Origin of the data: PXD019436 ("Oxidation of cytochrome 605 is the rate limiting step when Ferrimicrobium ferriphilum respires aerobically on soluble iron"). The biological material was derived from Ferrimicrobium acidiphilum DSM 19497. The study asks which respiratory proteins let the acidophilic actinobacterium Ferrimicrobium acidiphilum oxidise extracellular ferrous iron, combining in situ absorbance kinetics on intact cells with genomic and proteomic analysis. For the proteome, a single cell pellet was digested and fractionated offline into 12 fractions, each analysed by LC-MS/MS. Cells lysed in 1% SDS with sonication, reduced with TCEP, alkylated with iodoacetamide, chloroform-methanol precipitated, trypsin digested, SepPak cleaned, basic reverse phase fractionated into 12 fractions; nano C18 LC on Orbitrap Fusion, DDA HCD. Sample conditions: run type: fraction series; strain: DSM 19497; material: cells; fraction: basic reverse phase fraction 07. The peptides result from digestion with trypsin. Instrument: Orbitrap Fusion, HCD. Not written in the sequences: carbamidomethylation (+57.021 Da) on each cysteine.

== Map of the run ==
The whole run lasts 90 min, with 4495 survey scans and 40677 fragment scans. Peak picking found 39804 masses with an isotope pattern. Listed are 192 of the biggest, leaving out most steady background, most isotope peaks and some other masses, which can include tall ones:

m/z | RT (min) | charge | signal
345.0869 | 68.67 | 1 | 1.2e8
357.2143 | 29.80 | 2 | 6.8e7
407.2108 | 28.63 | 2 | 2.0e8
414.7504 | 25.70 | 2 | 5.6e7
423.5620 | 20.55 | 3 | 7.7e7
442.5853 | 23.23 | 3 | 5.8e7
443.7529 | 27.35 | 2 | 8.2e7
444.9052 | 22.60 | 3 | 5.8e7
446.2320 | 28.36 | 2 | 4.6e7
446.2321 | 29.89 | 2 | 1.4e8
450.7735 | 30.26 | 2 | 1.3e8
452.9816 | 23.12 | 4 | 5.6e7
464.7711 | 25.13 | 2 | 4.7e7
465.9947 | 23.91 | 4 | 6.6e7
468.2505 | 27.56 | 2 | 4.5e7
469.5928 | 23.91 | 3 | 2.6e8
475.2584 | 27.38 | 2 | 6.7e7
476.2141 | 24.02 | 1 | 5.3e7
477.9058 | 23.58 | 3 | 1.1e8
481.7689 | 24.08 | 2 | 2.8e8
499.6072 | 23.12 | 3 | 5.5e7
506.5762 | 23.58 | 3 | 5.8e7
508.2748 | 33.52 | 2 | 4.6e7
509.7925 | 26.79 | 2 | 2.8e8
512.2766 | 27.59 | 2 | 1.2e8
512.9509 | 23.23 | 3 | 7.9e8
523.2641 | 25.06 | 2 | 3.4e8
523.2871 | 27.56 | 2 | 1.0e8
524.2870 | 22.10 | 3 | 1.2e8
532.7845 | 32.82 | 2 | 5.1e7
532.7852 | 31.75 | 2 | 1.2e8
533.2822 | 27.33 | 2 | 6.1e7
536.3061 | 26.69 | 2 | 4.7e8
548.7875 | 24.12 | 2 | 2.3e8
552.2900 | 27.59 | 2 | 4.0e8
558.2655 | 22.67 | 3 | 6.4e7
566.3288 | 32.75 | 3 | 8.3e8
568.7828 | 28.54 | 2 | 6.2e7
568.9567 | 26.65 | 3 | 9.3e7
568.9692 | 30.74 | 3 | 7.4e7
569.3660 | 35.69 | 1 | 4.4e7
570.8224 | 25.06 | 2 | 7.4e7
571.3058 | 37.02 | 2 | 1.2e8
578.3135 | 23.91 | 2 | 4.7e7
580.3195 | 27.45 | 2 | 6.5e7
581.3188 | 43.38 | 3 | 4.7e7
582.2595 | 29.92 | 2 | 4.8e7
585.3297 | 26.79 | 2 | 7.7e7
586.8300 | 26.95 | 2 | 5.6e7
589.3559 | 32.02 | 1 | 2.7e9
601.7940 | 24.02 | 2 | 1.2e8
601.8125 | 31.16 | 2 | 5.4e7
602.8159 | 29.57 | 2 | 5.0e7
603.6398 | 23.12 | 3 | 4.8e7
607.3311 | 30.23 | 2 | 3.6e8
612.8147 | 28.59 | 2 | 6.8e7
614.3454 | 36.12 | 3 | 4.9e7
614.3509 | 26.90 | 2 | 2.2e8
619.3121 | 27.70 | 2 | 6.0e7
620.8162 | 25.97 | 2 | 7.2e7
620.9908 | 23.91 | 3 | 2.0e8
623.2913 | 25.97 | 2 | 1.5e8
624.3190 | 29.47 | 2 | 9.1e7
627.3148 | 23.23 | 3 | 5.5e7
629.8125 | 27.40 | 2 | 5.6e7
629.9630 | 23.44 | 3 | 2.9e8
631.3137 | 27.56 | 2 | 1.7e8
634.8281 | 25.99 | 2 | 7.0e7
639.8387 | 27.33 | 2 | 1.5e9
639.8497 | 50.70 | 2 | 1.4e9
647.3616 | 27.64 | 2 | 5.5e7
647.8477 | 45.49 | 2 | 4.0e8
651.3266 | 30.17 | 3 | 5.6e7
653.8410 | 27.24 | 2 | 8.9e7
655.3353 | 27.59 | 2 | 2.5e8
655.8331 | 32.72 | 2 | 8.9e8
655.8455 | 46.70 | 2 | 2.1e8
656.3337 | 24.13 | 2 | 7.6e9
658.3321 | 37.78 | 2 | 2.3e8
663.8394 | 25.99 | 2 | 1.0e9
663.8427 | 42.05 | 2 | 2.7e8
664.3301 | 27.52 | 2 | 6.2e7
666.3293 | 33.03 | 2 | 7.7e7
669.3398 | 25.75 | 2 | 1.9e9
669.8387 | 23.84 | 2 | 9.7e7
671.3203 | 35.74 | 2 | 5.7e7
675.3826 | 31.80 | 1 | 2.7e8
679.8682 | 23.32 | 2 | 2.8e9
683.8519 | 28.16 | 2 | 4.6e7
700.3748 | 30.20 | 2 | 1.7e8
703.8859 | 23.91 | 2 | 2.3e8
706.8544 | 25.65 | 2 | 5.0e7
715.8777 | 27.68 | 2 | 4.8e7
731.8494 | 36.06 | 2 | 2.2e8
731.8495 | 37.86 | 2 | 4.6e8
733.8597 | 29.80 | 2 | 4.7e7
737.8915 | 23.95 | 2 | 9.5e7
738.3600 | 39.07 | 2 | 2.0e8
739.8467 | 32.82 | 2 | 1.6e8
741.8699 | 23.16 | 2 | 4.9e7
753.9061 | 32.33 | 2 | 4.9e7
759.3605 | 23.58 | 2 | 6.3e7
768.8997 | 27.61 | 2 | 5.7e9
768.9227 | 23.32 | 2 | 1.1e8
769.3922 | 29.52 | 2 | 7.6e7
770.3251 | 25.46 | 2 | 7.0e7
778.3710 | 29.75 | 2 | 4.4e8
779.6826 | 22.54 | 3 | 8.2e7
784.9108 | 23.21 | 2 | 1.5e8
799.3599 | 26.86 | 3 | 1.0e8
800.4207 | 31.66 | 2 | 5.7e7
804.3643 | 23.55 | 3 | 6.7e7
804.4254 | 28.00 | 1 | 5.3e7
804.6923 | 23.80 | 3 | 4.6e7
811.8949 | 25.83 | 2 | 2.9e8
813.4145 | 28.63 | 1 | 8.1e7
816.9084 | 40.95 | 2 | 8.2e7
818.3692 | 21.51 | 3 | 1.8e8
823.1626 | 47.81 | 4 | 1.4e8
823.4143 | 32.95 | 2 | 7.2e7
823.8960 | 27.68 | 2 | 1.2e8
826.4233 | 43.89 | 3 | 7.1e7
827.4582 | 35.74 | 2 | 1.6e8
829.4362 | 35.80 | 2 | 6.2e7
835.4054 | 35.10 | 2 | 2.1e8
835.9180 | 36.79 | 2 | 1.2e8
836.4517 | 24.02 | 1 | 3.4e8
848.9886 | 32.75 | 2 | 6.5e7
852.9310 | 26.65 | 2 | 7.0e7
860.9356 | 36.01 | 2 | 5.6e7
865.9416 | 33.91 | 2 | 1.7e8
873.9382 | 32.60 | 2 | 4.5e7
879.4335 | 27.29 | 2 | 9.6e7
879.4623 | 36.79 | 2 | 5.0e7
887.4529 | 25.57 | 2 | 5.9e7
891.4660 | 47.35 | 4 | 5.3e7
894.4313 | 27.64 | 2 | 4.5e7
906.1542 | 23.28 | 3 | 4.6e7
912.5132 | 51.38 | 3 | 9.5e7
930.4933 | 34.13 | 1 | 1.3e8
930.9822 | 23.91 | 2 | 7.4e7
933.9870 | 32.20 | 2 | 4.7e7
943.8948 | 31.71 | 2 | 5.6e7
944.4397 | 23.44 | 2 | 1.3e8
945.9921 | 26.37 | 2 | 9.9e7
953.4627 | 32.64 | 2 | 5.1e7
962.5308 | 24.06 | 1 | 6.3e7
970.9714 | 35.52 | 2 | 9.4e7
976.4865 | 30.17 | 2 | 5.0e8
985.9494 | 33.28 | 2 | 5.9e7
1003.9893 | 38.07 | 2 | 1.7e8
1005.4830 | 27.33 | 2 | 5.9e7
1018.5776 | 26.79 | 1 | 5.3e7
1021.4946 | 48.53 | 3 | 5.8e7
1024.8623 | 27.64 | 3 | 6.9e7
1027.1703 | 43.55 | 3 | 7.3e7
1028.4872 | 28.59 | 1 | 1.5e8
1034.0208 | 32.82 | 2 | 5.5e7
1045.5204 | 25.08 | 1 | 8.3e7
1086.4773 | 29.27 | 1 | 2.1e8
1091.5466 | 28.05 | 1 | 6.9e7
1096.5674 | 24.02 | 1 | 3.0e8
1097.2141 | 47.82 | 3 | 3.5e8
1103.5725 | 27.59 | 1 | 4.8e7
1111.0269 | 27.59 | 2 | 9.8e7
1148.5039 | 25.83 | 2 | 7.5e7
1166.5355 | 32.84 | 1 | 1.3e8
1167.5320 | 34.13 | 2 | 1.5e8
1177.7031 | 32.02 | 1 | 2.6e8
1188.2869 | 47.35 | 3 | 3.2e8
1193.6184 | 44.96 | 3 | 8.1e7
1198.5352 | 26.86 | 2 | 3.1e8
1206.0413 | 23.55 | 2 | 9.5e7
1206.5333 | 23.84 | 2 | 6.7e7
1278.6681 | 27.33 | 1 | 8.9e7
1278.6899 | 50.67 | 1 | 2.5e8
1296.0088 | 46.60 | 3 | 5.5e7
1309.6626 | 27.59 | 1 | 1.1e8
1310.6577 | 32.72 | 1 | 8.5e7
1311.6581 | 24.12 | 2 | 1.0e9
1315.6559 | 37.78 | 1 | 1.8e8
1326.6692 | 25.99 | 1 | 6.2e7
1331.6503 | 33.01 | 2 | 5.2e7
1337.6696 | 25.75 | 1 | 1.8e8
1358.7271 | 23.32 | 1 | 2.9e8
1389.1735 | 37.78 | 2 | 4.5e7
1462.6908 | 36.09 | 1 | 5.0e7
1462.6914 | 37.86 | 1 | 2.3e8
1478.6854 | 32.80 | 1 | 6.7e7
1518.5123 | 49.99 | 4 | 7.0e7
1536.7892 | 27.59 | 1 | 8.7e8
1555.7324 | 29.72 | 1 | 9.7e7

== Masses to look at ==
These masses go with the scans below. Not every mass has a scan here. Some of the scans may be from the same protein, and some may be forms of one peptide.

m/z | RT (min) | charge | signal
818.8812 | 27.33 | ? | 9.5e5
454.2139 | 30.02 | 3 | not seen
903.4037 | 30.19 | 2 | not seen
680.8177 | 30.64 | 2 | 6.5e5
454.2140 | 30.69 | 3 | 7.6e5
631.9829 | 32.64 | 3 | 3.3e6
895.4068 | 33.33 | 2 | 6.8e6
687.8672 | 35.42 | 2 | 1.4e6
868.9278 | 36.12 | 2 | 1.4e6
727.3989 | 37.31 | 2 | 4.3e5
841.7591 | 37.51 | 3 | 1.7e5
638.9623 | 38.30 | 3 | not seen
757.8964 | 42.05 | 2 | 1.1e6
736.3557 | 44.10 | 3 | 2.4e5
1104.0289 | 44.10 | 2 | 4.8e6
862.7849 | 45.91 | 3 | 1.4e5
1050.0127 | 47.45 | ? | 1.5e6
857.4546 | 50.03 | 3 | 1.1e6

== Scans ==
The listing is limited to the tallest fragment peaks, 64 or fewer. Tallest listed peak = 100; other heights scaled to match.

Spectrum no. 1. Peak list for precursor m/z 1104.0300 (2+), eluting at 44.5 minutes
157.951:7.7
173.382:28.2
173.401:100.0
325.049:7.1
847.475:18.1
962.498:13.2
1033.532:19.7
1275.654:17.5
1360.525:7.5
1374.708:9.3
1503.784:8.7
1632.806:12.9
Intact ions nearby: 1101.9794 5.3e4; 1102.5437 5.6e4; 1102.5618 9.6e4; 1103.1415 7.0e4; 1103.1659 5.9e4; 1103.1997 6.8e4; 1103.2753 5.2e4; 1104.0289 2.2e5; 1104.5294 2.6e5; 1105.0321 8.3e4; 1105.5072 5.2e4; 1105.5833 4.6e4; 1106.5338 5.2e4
Peptide: SDWSVEEVELADPLAYEVR (0.90)
Fragment assignments:
157.951:7.7 ?
173.382:28.2 ?
173.401:100.0 ?
325.049:7.1 ?
847.475:18.1 y7
962.498:13.2 y8
1033.532:19.7 y9
1275.654:17.5 y11
1360.525:7.5 ?
1374.708:9.3 y12
1503.784:8.7 y13
1632.806:12.9 y14

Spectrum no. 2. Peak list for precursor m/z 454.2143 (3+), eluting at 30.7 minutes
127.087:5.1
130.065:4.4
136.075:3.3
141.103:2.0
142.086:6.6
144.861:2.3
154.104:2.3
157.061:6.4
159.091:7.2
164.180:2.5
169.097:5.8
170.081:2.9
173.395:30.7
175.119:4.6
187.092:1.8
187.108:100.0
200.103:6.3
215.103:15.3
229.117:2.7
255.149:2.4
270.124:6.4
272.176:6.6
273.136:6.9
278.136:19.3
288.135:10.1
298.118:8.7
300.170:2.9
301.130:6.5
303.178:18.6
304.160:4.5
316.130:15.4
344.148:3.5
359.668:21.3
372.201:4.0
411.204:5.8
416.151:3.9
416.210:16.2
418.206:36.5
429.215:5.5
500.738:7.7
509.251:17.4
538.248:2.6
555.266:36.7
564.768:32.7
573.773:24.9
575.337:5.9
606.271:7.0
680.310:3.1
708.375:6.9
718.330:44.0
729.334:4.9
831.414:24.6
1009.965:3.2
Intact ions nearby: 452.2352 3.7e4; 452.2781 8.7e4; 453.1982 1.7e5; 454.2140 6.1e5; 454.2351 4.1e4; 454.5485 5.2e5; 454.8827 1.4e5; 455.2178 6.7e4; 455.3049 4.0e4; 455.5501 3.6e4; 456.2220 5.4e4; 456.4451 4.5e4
Peptide: N(deam)VEWLYHN(deam)GAR (0.98)
Fragment assignments:
127.087:5.1 ?
130.065:4.4 ?
136.075:3.3 imm. Y
141.103:2.0 ?
142.086:6.6 ?
144.861:2.3 ?
154.104:2.3 ?
157.061:6.4 ?
159.091:7.2 imm. W
164.180:2.5 ?
169.097:5.8 ?
170.081:2.9 ?
173.395:30.7 ?
175.119:4.6 y1
187.092:1.8 ?
187.108:100.0 a2
200.103:6.3 ?
215.103:15.3 b2
229.117:2.7 internal VE
255.149:2.4 ?
270.124:6.4 ?
272.176:6.6 internal WL-28
273.136:6.9 internal YH-28
278.136:19.3 y5(2+)
288.135:10.1 internal EW-28
298.118:8.7 internal EW-18
300.170:2.9 internal WL
301.130:6.5 internal YH
303.178:18.6 y3
304.160:4.5 ?
316.130:15.4 internal EW
344.148:3.5 b3
359.668:21.3 y6(2+)
372.201:4.0 ?
411.204:5.8 internal EWL-18
416.151:3.9 ?
416.210:16.2 y7(2+)
418.206:36.5 y4
429.215:5.5 internal EWL
500.738:7.7 y8-17(2+)
509.251:17.4 y8(2+)
538.248:2.6 ?
555.266:36.7 y5
564.768:32.7 y9-18(2+)
573.773:24.9 y9(2+)
575.337:5.9 ?
606.271:7.0 ?
680.310:3.1 ?
708.375:6.9 ?
718.330:44.0 y6
729.334:4.9 ?
831.414:24.6 y7
1009.965:3.2 ?

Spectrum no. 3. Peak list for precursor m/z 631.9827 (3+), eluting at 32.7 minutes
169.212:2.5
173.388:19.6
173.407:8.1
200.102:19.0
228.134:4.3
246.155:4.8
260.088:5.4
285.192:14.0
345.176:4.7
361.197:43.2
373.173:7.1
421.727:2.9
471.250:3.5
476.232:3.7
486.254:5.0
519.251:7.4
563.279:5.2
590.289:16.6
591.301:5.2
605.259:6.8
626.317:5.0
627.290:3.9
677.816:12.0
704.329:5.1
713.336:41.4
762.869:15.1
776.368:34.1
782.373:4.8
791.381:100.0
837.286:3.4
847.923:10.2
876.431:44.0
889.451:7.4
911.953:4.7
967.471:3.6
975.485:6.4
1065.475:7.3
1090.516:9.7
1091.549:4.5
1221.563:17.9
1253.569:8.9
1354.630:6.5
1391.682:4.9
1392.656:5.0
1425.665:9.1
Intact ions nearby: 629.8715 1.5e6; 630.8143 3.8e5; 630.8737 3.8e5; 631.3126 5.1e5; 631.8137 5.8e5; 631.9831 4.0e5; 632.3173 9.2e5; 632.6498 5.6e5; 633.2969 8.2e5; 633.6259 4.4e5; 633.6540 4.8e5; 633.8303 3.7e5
Peptide: AAGLGVATYDEKLEN(deam)WR (0.99)
Fragment assignments:
169.212:2.5 ?
173.388:19.6 ?
173.407:8.1 ?
200.102:19.0 b3
228.134:4.3 internal GLG
246.155:4.8 ?
260.088:5.4 ?
285.192:14.0 ?
345.176:4.7 ?
361.197:43.2 y2
373.173:7.1 internal DEK
421.727:2.9 ?
471.250:3.5 ?
476.232:3.7 ?
486.254:5.0 internal DEKL
519.251:7.4 ?
563.279:5.2 ?
590.289:16.6 ?
591.301:5.2 ?
605.259:6.8 ?
626.317:5.0 ?
627.290:3.9 y9(2+)
677.816:12.0 y10(2+)
704.329:5.1 y11-18(2+)
713.336:41.4 y11(2+)
762.869:15.1 y12(2+)
776.368:34.1 ?
782.373:4.8 y13-18(2+)
791.381:100.0 y13(2+)
837.286:3.4 ?
847.923:10.2 y14(2+)
876.431:44.0 y15(2+)
889.451:7.4 ?
911.953:4.7 y16(2+)
967.471:3.6 ?
975.485:6.4 y7
1065.475:7.3 ?
1090.516:9.7 y8
1091.549:4.5 ?
1221.563:17.9 ?
1253.569:8.9 y9
1354.630:6.5 y10
1391.682:4.9 ?
1392.656:5.0 ?
1425.665:9.1 y11

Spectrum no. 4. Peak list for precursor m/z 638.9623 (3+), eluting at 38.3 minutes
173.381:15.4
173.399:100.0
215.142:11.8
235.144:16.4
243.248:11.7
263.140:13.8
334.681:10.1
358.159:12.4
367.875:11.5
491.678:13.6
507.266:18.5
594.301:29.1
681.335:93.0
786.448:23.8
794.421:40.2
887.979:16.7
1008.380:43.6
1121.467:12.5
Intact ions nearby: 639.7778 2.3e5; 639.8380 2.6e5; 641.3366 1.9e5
Peptide: YVADEADEDLLSSFANR (0.90)
Fragment assignments:
173.381:15.4 ?
173.399:100.0 ?
215.142:11.8 ?
235.144:16.4 a2
243.248:11.7 ?
263.140:13.8 b2
334.681:10.1 ?
358.159:12.4 internal EDL
367.875:11.5 ?
491.678:13.6 ?
507.266:18.5 y4
594.301:29.1 y5
681.335:93.0 y6
786.448:23.8 ?
794.421:40.2 y7
887.979:16.7 ?
1008.380:43.6 b9
1121.467:12.5 b10

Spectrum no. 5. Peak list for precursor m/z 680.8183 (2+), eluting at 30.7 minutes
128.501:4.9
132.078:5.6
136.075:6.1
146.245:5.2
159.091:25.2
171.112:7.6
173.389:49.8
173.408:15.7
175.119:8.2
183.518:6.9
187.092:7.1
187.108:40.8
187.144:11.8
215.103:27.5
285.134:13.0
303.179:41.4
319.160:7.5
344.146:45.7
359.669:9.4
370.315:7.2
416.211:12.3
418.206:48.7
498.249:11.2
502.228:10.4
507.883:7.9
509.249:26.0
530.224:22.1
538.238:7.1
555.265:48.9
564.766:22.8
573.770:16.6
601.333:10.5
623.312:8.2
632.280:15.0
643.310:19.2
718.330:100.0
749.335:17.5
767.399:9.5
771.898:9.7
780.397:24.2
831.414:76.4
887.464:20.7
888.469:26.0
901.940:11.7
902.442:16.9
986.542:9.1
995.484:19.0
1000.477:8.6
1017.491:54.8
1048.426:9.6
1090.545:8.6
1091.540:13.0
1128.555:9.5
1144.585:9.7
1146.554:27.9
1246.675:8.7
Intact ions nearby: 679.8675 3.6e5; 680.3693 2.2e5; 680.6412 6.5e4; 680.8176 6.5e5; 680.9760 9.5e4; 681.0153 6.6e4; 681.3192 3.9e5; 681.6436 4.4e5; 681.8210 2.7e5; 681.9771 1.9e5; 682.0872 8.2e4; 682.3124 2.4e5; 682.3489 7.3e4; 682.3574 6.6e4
The same neutral mass as scan 2, at another charge and at about the same time. Recurring here: that scan's y4, y5, y6, y6(2+), y7, y7(2+), y8(2+) and y9(2+).
Peptide: N(deam)VEWLYHN(deam)GAR (0.99)
Fragment assignments:
128.501:4.9 ?
132.078:5.6 ?
136.075:6.1 imm. Y
146.245:5.2 ?
159.091:25.2 imm. W
171.112:7.6 ?
173.389:49.8 ?
173.408:15.7 ?
175.119:8.2 y1
183.518:6.9 ?
187.092:7.1 ?
187.108:40.8 a2
187.144:11.8 ?
215.103:27.5 b2
285.134:13.0 ?
303.179:41.4 y3
319.160:7.5 ?
344.146:45.7 b3
359.669:9.4 y6(2+)
370.315:7.2 ?
416.211:12.3 y7(2+)
418.206:48.7 y4
498.249:11.2 ?
502.228:10.4 a4
507.883:7.9 ?
509.249:26.0 y8(2+)
530.224:22.1 b4
538.238:7.1 y5-17
555.265:48.9 y5
564.766:22.8 y9-18(2+)
573.770:16.6 y9(2+)
601.333:10.5 ?
623.312:8.2 y10(2+)
632.280:15.0 ?
643.310:19.2 b5
718.330:100.0 y6
749.335:17.5 ?
767.399:9.5 ?
771.898:9.7 ?
780.397:24.2 ?
831.414:76.4 y7
887.464:20.7 ?
888.469:26.0 ?
901.940:11.7 ?
902.442:16.9 ?
986.542:9.1 ?
995.484:19.0 ?
1000.477:8.6 y8-17
1017.491:54.8 y8
1048.426:9.6 ?
1090.545:8.6 ?
1091.540:13.0 ?
1128.555:9.5 ?
1144.585:9.7 ?
1146.554:27.9 ?
1246.675:8.7 ?

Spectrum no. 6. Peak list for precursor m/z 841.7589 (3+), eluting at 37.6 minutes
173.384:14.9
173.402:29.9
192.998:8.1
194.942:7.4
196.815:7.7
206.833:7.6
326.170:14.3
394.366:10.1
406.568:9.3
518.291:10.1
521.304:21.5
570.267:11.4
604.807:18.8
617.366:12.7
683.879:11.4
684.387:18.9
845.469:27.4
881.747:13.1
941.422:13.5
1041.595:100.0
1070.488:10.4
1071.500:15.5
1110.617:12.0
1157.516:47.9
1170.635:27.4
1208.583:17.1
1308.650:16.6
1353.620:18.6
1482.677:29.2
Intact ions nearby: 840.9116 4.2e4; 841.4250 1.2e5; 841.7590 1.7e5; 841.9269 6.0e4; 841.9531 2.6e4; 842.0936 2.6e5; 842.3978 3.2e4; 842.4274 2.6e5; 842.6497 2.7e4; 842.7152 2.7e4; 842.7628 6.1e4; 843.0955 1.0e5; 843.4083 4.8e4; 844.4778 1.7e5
Peptide: YYRESIEESPVEPVDIVETLR (0.90)
Fragment assignments:
173.384:14.9 ?
173.402:29.9 ?
192.998:8.1 ?
194.942:7.4 ?
196.815:7.7 ?
206.833:7.6 ?
326.170:14.3 internal PVE
394.366:10.1 ?
406.568:9.3 ?
518.291:10.1 y4
521.304:21.5 y9(2+)
570.267:11.4 ?
604.807:18.8 ?
617.366:12.7 y5
683.879:11.4 y12(2+)
684.387:18.9 y12(2+) isotope
845.469:27.4 y7
881.747:13.1 ?
941.422:13.5 b7
1041.595:100.0 y9
1070.488:10.4 b8
1071.500:15.5 ?
1110.617:12.0 ?
1157.516:47.9 b9
1170.635:27.4 y10
1208.583:17.1 ?
1308.650:16.6 ?
1353.620:18.6 b11
1482.677:29.2 b12

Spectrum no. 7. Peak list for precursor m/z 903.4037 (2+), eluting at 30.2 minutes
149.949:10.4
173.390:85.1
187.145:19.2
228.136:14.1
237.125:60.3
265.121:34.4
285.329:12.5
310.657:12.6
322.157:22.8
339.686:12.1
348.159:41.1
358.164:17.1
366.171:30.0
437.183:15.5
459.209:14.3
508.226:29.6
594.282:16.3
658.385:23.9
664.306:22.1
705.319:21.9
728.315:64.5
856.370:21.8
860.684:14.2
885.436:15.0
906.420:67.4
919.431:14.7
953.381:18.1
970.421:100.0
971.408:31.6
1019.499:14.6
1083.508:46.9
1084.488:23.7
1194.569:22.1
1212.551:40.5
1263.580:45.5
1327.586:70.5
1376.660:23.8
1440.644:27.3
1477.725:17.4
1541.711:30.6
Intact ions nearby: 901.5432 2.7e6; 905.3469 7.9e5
Peptide: TYTLDEINQGYADM(ox)R (0.99)
Fragment assignments:
149.949:10.4 ?
173.390:85.1 ?
187.145:19.2 ?
228.136:14.1 internal IN
237.125:60.3 a2
265.121:34.4 b2
285.329:12.5 ?
310.657:12.6 ?
322.157:22.8 y2
339.686:12.1 ?
348.159:41.1 b3-18
358.164:17.1 internal LDE
366.171:30.0 b3
437.183:15.5 y3
459.209:14.3 ?
508.226:29.6 y4
594.282:16.3 b5
658.385:23.9 ?
664.306:22.1 ?
705.319:21.9 b6-18
728.315:64.5 y6
856.370:21.8 y7
860.684:14.2 ?
885.436:15.0 ?
906.420:67.4 y8-64
919.431:14.7 ?
953.381:18.1 y8-17
970.421:100.0 y8
971.408:31.6 ?
1019.499:14.6 y9-64
1083.508:46.9 y9
1084.488:23.7 ?
1194.569:22.1 ?
1212.551:40.5 y10
1263.580:45.5 y11-64
1327.586:70.5 y11
1376.660:23.8 y12-64
1440.644:27.3 y12
1477.725:17.4 ?
1541.711:30.6 y13

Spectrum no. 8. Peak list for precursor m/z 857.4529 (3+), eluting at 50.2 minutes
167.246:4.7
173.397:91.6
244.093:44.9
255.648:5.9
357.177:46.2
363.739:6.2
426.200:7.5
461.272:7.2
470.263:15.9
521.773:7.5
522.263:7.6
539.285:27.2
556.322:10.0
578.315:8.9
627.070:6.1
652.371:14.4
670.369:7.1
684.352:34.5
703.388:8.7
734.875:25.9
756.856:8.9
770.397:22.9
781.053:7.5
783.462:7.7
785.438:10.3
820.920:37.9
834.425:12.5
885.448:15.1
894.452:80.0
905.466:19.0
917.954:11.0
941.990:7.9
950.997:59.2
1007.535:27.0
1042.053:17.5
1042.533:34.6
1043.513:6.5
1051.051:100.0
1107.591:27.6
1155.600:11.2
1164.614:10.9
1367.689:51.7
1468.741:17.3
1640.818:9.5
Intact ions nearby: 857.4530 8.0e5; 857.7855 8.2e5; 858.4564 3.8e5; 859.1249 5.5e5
Peptide: DQLISILFTATPDLHAMFPAAAAR (0.99)
Fragment assignments:
167.246:4.7 ?
173.397:91.6 ?
244.093:44.9 b2
255.648:5.9 ?
357.177:46.2 b3
363.739:6.2 ?
426.200:7.5 ?
461.272:7.2 ?
470.263:15.9 b4
521.773:7.5 y10(2+)
522.263:7.6 ?
539.285:27.2 b5-18
556.322:10.0 y6
578.315:8.9 y11(2+)
627.070:6.1 ?
652.371:14.4 b6-18
670.369:7.1 b6
684.352:34.5 y13(2+)
703.388:8.7 y7
734.875:25.9 y14(2+)
756.856:8.9 ?
770.397:22.9 y15(2+)
781.053:7.5 ?
783.462:7.7 b7
785.438:10.3 ?
820.920:37.9 y16(2+)
834.425:12.5 y8
885.448:15.1 y17-18(2+)
894.452:80.0 y17(2+)
905.466:19.0 y9
917.954:11.0 ?
941.990:7.9 y18-18(2+)
950.997:59.2 y18(2+)
1007.535:27.0 y19(2+)
1042.053:17.5 y20-18(2+)
1042.533:34.6 y10
1043.513:6.5 ?
1051.051:100.0 y20(2+)
1107.591:27.6 y21(2+)
1155.600:11.2 y11
1164.614:10.9 ?
1367.689:51.7 y13
1468.741:17.3 y14
1640.818:9.5 y16

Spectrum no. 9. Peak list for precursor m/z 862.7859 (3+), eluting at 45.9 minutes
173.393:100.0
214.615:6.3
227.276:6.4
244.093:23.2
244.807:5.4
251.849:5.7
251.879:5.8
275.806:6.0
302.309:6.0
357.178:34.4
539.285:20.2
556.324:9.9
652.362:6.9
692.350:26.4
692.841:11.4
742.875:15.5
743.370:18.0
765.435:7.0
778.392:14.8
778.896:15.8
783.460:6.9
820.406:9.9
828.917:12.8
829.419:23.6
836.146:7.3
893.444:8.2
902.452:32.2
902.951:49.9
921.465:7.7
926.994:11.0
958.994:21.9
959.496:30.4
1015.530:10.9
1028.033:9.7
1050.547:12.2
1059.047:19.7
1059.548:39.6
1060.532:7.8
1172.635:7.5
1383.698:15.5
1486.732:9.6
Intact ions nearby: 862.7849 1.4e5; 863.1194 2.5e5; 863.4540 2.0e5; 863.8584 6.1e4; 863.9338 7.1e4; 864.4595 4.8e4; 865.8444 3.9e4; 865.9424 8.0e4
Against scan 8, this peptide measures about 16.00 Da heavier. The peaks in common include that scan's b2, b3, b7 and y6. Moved by the same mass, divided by the ion's charge: that scan's y9 to 921.47, y13 to 1383.70, y13(2+) to 692.35, y14(2+) to 742.88, y15(2+) to 778.39.
Peptide: DQLISILFTATPDLHAM(ox)FPAAAAR (0.99)
Fragment assignments:
173.393:100.0 ?
214.615:6.3 ?
227.276:6.4 ?
244.093:23.2 b2
244.807:5.4 ?
251.849:5.7 ?
251.879:5.8 ?
275.806:6.0 ?
302.309:6.0 ?
357.178:34.4 b3
539.285:20.2 b5-18
556.324:9.9 y6
652.362:6.9 b6-18
692.350:26.4 y13(2+)
692.841:11.4 ?
742.875:15.5 y14(2+)
743.370:18.0 y14(2+) isotope
765.435:7.0 ?
778.392:14.8 y15(2+)
778.896:15.8 y15(2+) isotope
783.460:6.9 b7
820.406:9.9 y16-17(2+)
828.917:12.8 y16(2+)
829.419:23.6 y16(2+) isotope
836.146:7.3 ?
893.444:8.2 y17-18(2+)
902.452:32.2 y17(2+)
902.951:49.9 y17(2+) isotope
921.465:7.7 y9
926.994:11.0 y18-64(2+)
958.994:21.9 y18(2+)
959.496:30.4 y18(2+) isotope
1015.530:10.9 y19(2+)
1028.033:9.7 ?
1050.547:12.2 y20-17(2+)
1059.047:19.7 y20(2+)
1059.548:39.6 y20(2+) isotope
1060.532:7.8 ?
1172.635:7.5 ?
1383.698:15.5 y13
1486.732:9.6 ?

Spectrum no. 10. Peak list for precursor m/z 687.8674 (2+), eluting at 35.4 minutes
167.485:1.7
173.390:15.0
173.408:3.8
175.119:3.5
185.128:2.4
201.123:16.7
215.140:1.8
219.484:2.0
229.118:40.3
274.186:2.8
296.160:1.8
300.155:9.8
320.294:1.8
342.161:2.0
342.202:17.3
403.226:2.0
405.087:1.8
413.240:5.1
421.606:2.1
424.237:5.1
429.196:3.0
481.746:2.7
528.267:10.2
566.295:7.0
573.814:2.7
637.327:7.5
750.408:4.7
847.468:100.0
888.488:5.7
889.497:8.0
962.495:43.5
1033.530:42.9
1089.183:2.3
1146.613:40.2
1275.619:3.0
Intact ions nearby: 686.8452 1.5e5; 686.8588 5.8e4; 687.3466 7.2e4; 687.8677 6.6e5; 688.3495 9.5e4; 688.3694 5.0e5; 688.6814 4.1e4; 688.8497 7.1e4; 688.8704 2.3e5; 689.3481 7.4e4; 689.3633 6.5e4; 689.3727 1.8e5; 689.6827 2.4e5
Compared with scan 1, the neutral mass is about 832.33 Da lighter. Recurring here: scan 1's y7, y8 and y9.
Peptide: VELADPLAYEVR (0.99)
Fragment assignments:
167.485:1.7 ?
173.390:15.0 ?
173.408:3.8 ?
175.119:3.5 y1
185.128:2.4 internal LA
201.123:16.7 a2
215.140:1.8 ?
219.484:2.0 ?
229.118:40.3 b2
274.186:2.8 y2
296.160:1.8 ?
300.155:9.8 internal LAD
320.294:1.8 ?
342.161:2.0 ?
342.202:17.3 b3
403.226:2.0 y3
405.087:1.8 ?
413.240:5.1 b4
421.606:2.1 ?
424.237:5.1 y7(2+)
429.196:3.0 internal ELAD
481.746:2.7 y8(2+)
528.267:10.2 b5
566.295:7.0 y4
573.814:2.7 y10(2+)
637.327:7.5 y5
750.408:4.7 y6
847.468:100.0 y7
888.488:5.7 ?
889.497:8.0 ?
962.495:43.5 y8
1033.530:42.9 y9
1089.183:2.3 ?
1146.613:40.2 y10
1275.619:3.0 ?

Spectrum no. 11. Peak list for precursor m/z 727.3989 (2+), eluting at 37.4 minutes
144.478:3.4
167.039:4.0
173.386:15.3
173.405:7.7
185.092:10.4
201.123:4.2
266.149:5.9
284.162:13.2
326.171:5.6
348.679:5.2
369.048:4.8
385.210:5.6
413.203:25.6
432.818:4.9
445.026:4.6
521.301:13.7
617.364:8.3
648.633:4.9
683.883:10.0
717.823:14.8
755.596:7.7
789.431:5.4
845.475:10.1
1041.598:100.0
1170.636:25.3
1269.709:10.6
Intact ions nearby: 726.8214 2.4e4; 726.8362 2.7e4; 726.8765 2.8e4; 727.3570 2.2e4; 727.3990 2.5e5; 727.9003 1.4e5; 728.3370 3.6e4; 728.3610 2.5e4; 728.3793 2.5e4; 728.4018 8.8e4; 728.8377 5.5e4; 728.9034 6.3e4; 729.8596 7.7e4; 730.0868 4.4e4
Compared with scan 6, this peptide measures about 1069.47 Da lighter. The peaks in common include that scan's y5, y7, y9, y9(2+), y10 and y12(2+). Shifted by that mass: scan 6's b12 to 413.20 (b4 here).
Peptide: SPVEPVDIVETLR (0.99)
Fragment assignments:
144.478:3.4 ?
167.039:4.0 ?
173.386:15.3 ?
173.405:7.7 ?
185.092:10.4 b2
201.123:4.2 ?
266.149:5.9 b3-18
284.162:13.2 b3
326.171:5.6 internal PVE
348.679:5.2 ?
369.048:4.8 ?
385.210:5.6 a4
413.203:25.6 b4
432.818:4.9 ?
445.026:4.6 ?
521.301:13.7 y9(2+)
617.364:8.3 y5
648.633:4.9 ?
683.883:10.0 y12(2+)
717.823:14.8 ?
755.596:7.7 ?
789.431:5.4 ?
845.475:10.1 y7
1041.598:100.0 y9
1170.636:25.3 y10
1269.709:10.6 y11

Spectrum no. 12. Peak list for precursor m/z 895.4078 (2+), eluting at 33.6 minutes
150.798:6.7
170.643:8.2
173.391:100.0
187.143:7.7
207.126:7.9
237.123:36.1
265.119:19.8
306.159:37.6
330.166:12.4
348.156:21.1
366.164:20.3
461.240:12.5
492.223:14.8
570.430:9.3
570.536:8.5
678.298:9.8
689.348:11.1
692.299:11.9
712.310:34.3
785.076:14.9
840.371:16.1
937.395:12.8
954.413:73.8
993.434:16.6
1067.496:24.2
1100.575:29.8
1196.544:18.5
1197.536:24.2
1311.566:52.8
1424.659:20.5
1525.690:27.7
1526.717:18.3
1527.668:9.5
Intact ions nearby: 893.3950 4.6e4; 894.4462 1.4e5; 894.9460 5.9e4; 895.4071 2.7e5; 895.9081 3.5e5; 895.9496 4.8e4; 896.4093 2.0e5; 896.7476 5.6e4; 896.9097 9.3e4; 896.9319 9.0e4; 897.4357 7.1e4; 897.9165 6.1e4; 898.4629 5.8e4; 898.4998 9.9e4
Relative to scan 7, this peptide measures about 15.99 Da lighter. Recurring here: that scan's b2 and b3. Shifted by that mass: scan 7's y2 to 306.16, y4 to 492.22, y6 to 712.31, y7 to 840.37, y8 to 954.41.
Peptide: TYTLDEINQGYADMR (0.99)
Fragment assignments:
150.798:6.7 ?
170.643:8.2 ?
173.391:100.0 ?
187.143:7.7 ?
207.126:7.9 ?
237.123:36.1 a2
265.119:19.8 b2
306.159:37.6 y2
330.166:12.4 internal TLD
348.156:21.1 b3-18
366.164:20.3 b3
461.240:12.5 b4-18
492.223:14.8 y4
570.430:9.3 ?
570.536:8.5 ?
678.298:9.8 ?
689.348:11.1 ?
692.299:11.9 ?
712.310:34.3 y6
785.076:14.9 ?
840.371:16.1 y7
937.395:12.8 y8-17
954.413:73.8 y8
993.434:16.6 ?
1067.496:24.2 y9
1100.575:29.8 ?
1196.544:18.5 y10
1197.536:24.2 ?
1311.566:52.8 y11
1424.659:20.5 y12
1525.690:27.7 y13
1526.717:18.3 ?
1527.668:9.5 ?

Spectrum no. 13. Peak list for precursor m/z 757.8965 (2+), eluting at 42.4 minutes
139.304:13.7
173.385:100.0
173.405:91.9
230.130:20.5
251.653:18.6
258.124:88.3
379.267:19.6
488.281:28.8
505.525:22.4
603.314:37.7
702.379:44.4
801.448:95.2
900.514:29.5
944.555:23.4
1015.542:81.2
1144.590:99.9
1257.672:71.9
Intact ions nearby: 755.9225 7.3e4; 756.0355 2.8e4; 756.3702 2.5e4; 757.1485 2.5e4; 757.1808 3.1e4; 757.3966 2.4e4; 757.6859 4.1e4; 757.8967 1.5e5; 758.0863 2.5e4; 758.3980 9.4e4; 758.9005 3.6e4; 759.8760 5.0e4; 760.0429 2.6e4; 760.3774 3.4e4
Peptide: AWIEDVVVDAELR (0.99)
Fragment assignments:
139.304:13.7 ?
173.385:100.0 ?
173.405:91.9 ?
230.130:20.5 a2
251.653:18.6 ?
258.124:88.3 b2
379.267:19.6 ?
488.281:28.8 y4
505.525:22.4 ?
603.314:37.7 y5
702.379:44.4 y6
801.448:95.2 y7
900.514:29.5 y8
944.555:23.4 ?
1015.542:81.2 y9
1144.590:99.9 y10
1257.672:71.9 y11

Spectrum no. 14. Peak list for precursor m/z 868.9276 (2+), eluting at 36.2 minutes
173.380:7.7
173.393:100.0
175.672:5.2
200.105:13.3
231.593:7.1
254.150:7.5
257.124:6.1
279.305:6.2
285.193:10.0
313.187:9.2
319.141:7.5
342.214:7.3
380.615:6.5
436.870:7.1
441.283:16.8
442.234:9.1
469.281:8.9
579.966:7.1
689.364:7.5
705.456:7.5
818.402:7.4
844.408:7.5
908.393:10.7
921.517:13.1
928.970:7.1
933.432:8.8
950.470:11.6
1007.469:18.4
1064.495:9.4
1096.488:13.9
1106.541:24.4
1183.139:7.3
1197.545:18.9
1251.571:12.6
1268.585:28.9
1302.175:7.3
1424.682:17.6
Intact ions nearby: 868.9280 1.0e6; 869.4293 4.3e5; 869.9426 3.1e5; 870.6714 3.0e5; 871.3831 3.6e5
Against scan 3, the neutral mass is about 157.09 Da lighter. Shared peaks include that scan's b3. Shifted by that mass: that scan's y7 to 818.40 (y6 here), y8 to 933.43 (y7 here), y9 to 1096.49 (y8 here), y10 to 1197.55 (y9 here), y11 to 1268.59 (y10 here).
Peptide: AAGLGVATYDEKLENW (0.99)
Fragment assignments:
173.380:7.7 ?
173.393:100.0 ?
175.672:5.2 ?
200.105:13.3 b3
231.593:7.1 ?
254.150:7.5 ?
257.124:6.1 ?
279.305:6.2 ?
285.193:10.0 a4
313.187:9.2 b4
319.141:7.5 y2
342.214:7.3 ?
380.615:6.5 ?
436.870:7.1 ?
441.283:16.8 a6
442.234:9.1 ?
469.281:8.9 b6
579.966:7.1 ?
689.364:7.5 y5
705.456:7.5 ?
818.402:7.4 y6
844.408:7.5 ?
908.393:10.7 ?
921.517:13.1 ?
928.970:7.1 ?
933.432:8.8 y7
950.470:11.6 ?
1007.469:18.4 ?
1064.495:9.4 ?
1096.488:13.9 y8
1106.541:24.4 ?
1183.139:7.3 ?
1197.545:18.9 y9
1251.571:12.6 y10-17
1268.585:28.9 y10
1302.175:7.3 ?
1424.682:17.6 y12

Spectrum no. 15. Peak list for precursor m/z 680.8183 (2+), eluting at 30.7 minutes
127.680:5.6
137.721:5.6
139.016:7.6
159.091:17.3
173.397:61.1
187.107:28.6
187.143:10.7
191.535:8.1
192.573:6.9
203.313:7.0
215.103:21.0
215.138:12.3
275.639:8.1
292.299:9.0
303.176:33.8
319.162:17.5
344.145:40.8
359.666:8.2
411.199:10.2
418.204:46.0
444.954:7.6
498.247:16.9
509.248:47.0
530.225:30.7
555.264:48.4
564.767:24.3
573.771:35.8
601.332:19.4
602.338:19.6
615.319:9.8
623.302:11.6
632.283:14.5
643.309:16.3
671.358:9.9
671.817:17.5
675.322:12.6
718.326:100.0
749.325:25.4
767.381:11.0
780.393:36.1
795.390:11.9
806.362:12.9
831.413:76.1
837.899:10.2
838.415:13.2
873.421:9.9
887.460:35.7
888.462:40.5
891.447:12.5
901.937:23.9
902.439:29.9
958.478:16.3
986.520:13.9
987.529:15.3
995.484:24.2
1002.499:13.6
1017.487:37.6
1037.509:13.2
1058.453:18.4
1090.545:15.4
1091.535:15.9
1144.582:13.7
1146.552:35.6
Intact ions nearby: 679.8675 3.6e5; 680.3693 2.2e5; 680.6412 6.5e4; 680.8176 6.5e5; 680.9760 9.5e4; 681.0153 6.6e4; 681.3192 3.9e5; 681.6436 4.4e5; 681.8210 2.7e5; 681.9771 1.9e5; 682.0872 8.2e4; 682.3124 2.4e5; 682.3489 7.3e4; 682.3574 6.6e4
The same precursor as scan 5 and at about the same time. The peaks in common include scan 5's y5, y6, y6(2+), y7, y8, y8(2+), y9(2+) and y10(2+).
Peptide: N(deam)VEWLYHN(deam)GAR (0.99)
Fragment assignments:
127.680:5.6 ?
137.721:5.6 ?
139.016:7.6 ?
159.091:17.3 imm. W
173.397:61.1 ?
187.107:28.6 a2
187.143:10.7 ?
191.535:8.1 ?
192.573:6.9 ?
203.313:7.0 ?
215.103:21.0 b2
215.138:12.3 ?
275.639:8.1 ?
292.299:9.0 ?
303.176:33.8 y3
319.162:17.5 ?
344.145:40.8 b3
359.666:8.2 y6(2+)
411.199:10.2 ?
418.204:46.0 y4
444.954:7.6 ?
498.247:16.9 ?
509.248:47.0 y8(2+)
530.225:30.7 b4
555.264:48.4 y5
564.767:24.3 y9-18(2+)
573.771:35.8 y9(2+)
601.332:19.4 ?
602.338:19.6 ?
615.319:9.8 ?
623.302:11.6 y10(2+)
632.283:14.5 ?
643.309:16.3 b5
671.358:9.9 ?
671.817:17.5 precursor-18(2+)
675.322:12.6 ?
718.326:100.0 y6
749.325:25.4 ?
767.381:11.0 ?
780.393:36.1 ?
795.390:11.9 ?
806.362:12.9 b6
831.413:76.1 y7
837.899:10.2 ?
838.415:13.2 ?
873.421:9.9 ?
887.460:35.7 ?
888.462:40.5 ?
891.447:12.5 ?
901.937:23.9 ?
902.439:29.9 ?
958.478:16.3 ?
986.520:13.9 ?
987.529:15.3 ?
995.484:24.2 ?
1002.499:13.6 ?
1017.487:37.6 y8
1037.509:13.2 ?
1058.453:18.4 b8
1090.545:15.4 ?
1091.535:15.9 ?
1144.582:13.7 ?
1146.552:35.6 ?

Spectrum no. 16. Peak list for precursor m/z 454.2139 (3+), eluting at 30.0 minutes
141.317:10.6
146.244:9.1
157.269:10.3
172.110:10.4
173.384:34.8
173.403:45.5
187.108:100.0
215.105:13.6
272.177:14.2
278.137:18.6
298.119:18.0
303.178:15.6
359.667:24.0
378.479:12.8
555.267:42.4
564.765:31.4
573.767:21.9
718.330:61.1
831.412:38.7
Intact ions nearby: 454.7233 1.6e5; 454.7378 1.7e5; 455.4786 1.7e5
The same precursor as scan 2. Recurring here: scan 2's b2, y3, y5, y5(2+), y6, y6(2+), y7 and y9(2+).
Peptide: N(deam)VEWLYHN(deam)GAR (0.95)
Fragment assignments:
141.317:10.6 ?
146.244:9.1 ?
157.269:10.3 ?
172.110:10.4 ?
173.384:34.8 ?
173.403:45.5 ?
187.108:100.0 a2
215.105:13.6 b2
272.177:14.2 ?
278.137:18.6 y5(2+)
298.119:18.0 ?
303.178:15.6 y3
359.667:24.0 y6(2+)
378.479:12.8 ?
555.267:42.4 y5
564.765:31.4 y9-18(2+)
573.767:21.9 y9(2+)
718.330:61.1 y6
831.412:38.7 y7

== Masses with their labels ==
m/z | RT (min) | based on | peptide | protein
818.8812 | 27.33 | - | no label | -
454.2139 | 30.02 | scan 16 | N(deam)VEWLYHN(deam)GAR | p-aminobenzoate N-oxygenase AurF (A0A0D8FUP8)
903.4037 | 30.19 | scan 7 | TYTLDEINQGYADM(ox)R | adhD
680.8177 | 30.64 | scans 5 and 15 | N(deam)VEWLYHN(deam)GAR | p-aminobenzoate N-oxygenase AurF (A0A0D8FUP8)
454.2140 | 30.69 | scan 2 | N(deam)VEWLYHN(deam)GAR | p-aminobenzoate N-oxygenase AurF (A0A0D8FUP8)
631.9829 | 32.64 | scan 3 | AAGLGVATYDEKLEN(deam)WR | p-aminobenzoate N-oxygenase AurF (A0A0D8FUP8)
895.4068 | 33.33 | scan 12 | TYTLDEINQGYADMR | adhD
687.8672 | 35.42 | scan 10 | VELADPLAYEVR | adhD
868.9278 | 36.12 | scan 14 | AAGLGVATYDEKLENW | p-aminobenzoate N-oxygenase AurF (A0A0D8FUP8)
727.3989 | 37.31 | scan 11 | SPVEPVDIVETLR | ino1
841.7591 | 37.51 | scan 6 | YYRESIEESPVEPVDIVETLR | ino1
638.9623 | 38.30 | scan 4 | YVADEADEDLLSSFANR | kdpD2
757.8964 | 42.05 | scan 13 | AWIEDVVVDAELR | mshD2
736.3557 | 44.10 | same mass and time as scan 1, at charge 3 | SDWSVEEVELADPLAYEVR | adhD
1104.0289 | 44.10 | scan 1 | SDWSVEEVELADPLAYEVR | adhD
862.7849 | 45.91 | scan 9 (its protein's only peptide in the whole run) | DQLISILFTATPDLHAM(ox)FPAAAAR | aroH2 (rests on one peptide)
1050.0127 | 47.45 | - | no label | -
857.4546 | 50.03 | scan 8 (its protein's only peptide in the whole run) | DQLISILFTATPDLHAMFPAAAAR | aroH2 (rests on one peptide)

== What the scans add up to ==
- Scans 1, 7, 10 and 12: 3 peptides of Putative alcohol dehydrogenase D (adhD, A0A0D8FUA1). These scans cover residues 13-31 and 343-357 of its 370 residues.
- Scans 2, 3, 5, 14, 15 and 16: 3 peptides of p-aminobenzoate N-oxygenase AurF (FEAC_14740, A0A0D8FUP8). These scans cover residues 150-160 and 283-299 of its 341 residues.
- Scans 6 and 11: 2 peptides of Inositol-3-phosphate synthase (ino1, A0A0D8FT57). These scans cover residues 103-123 of its 357 residues.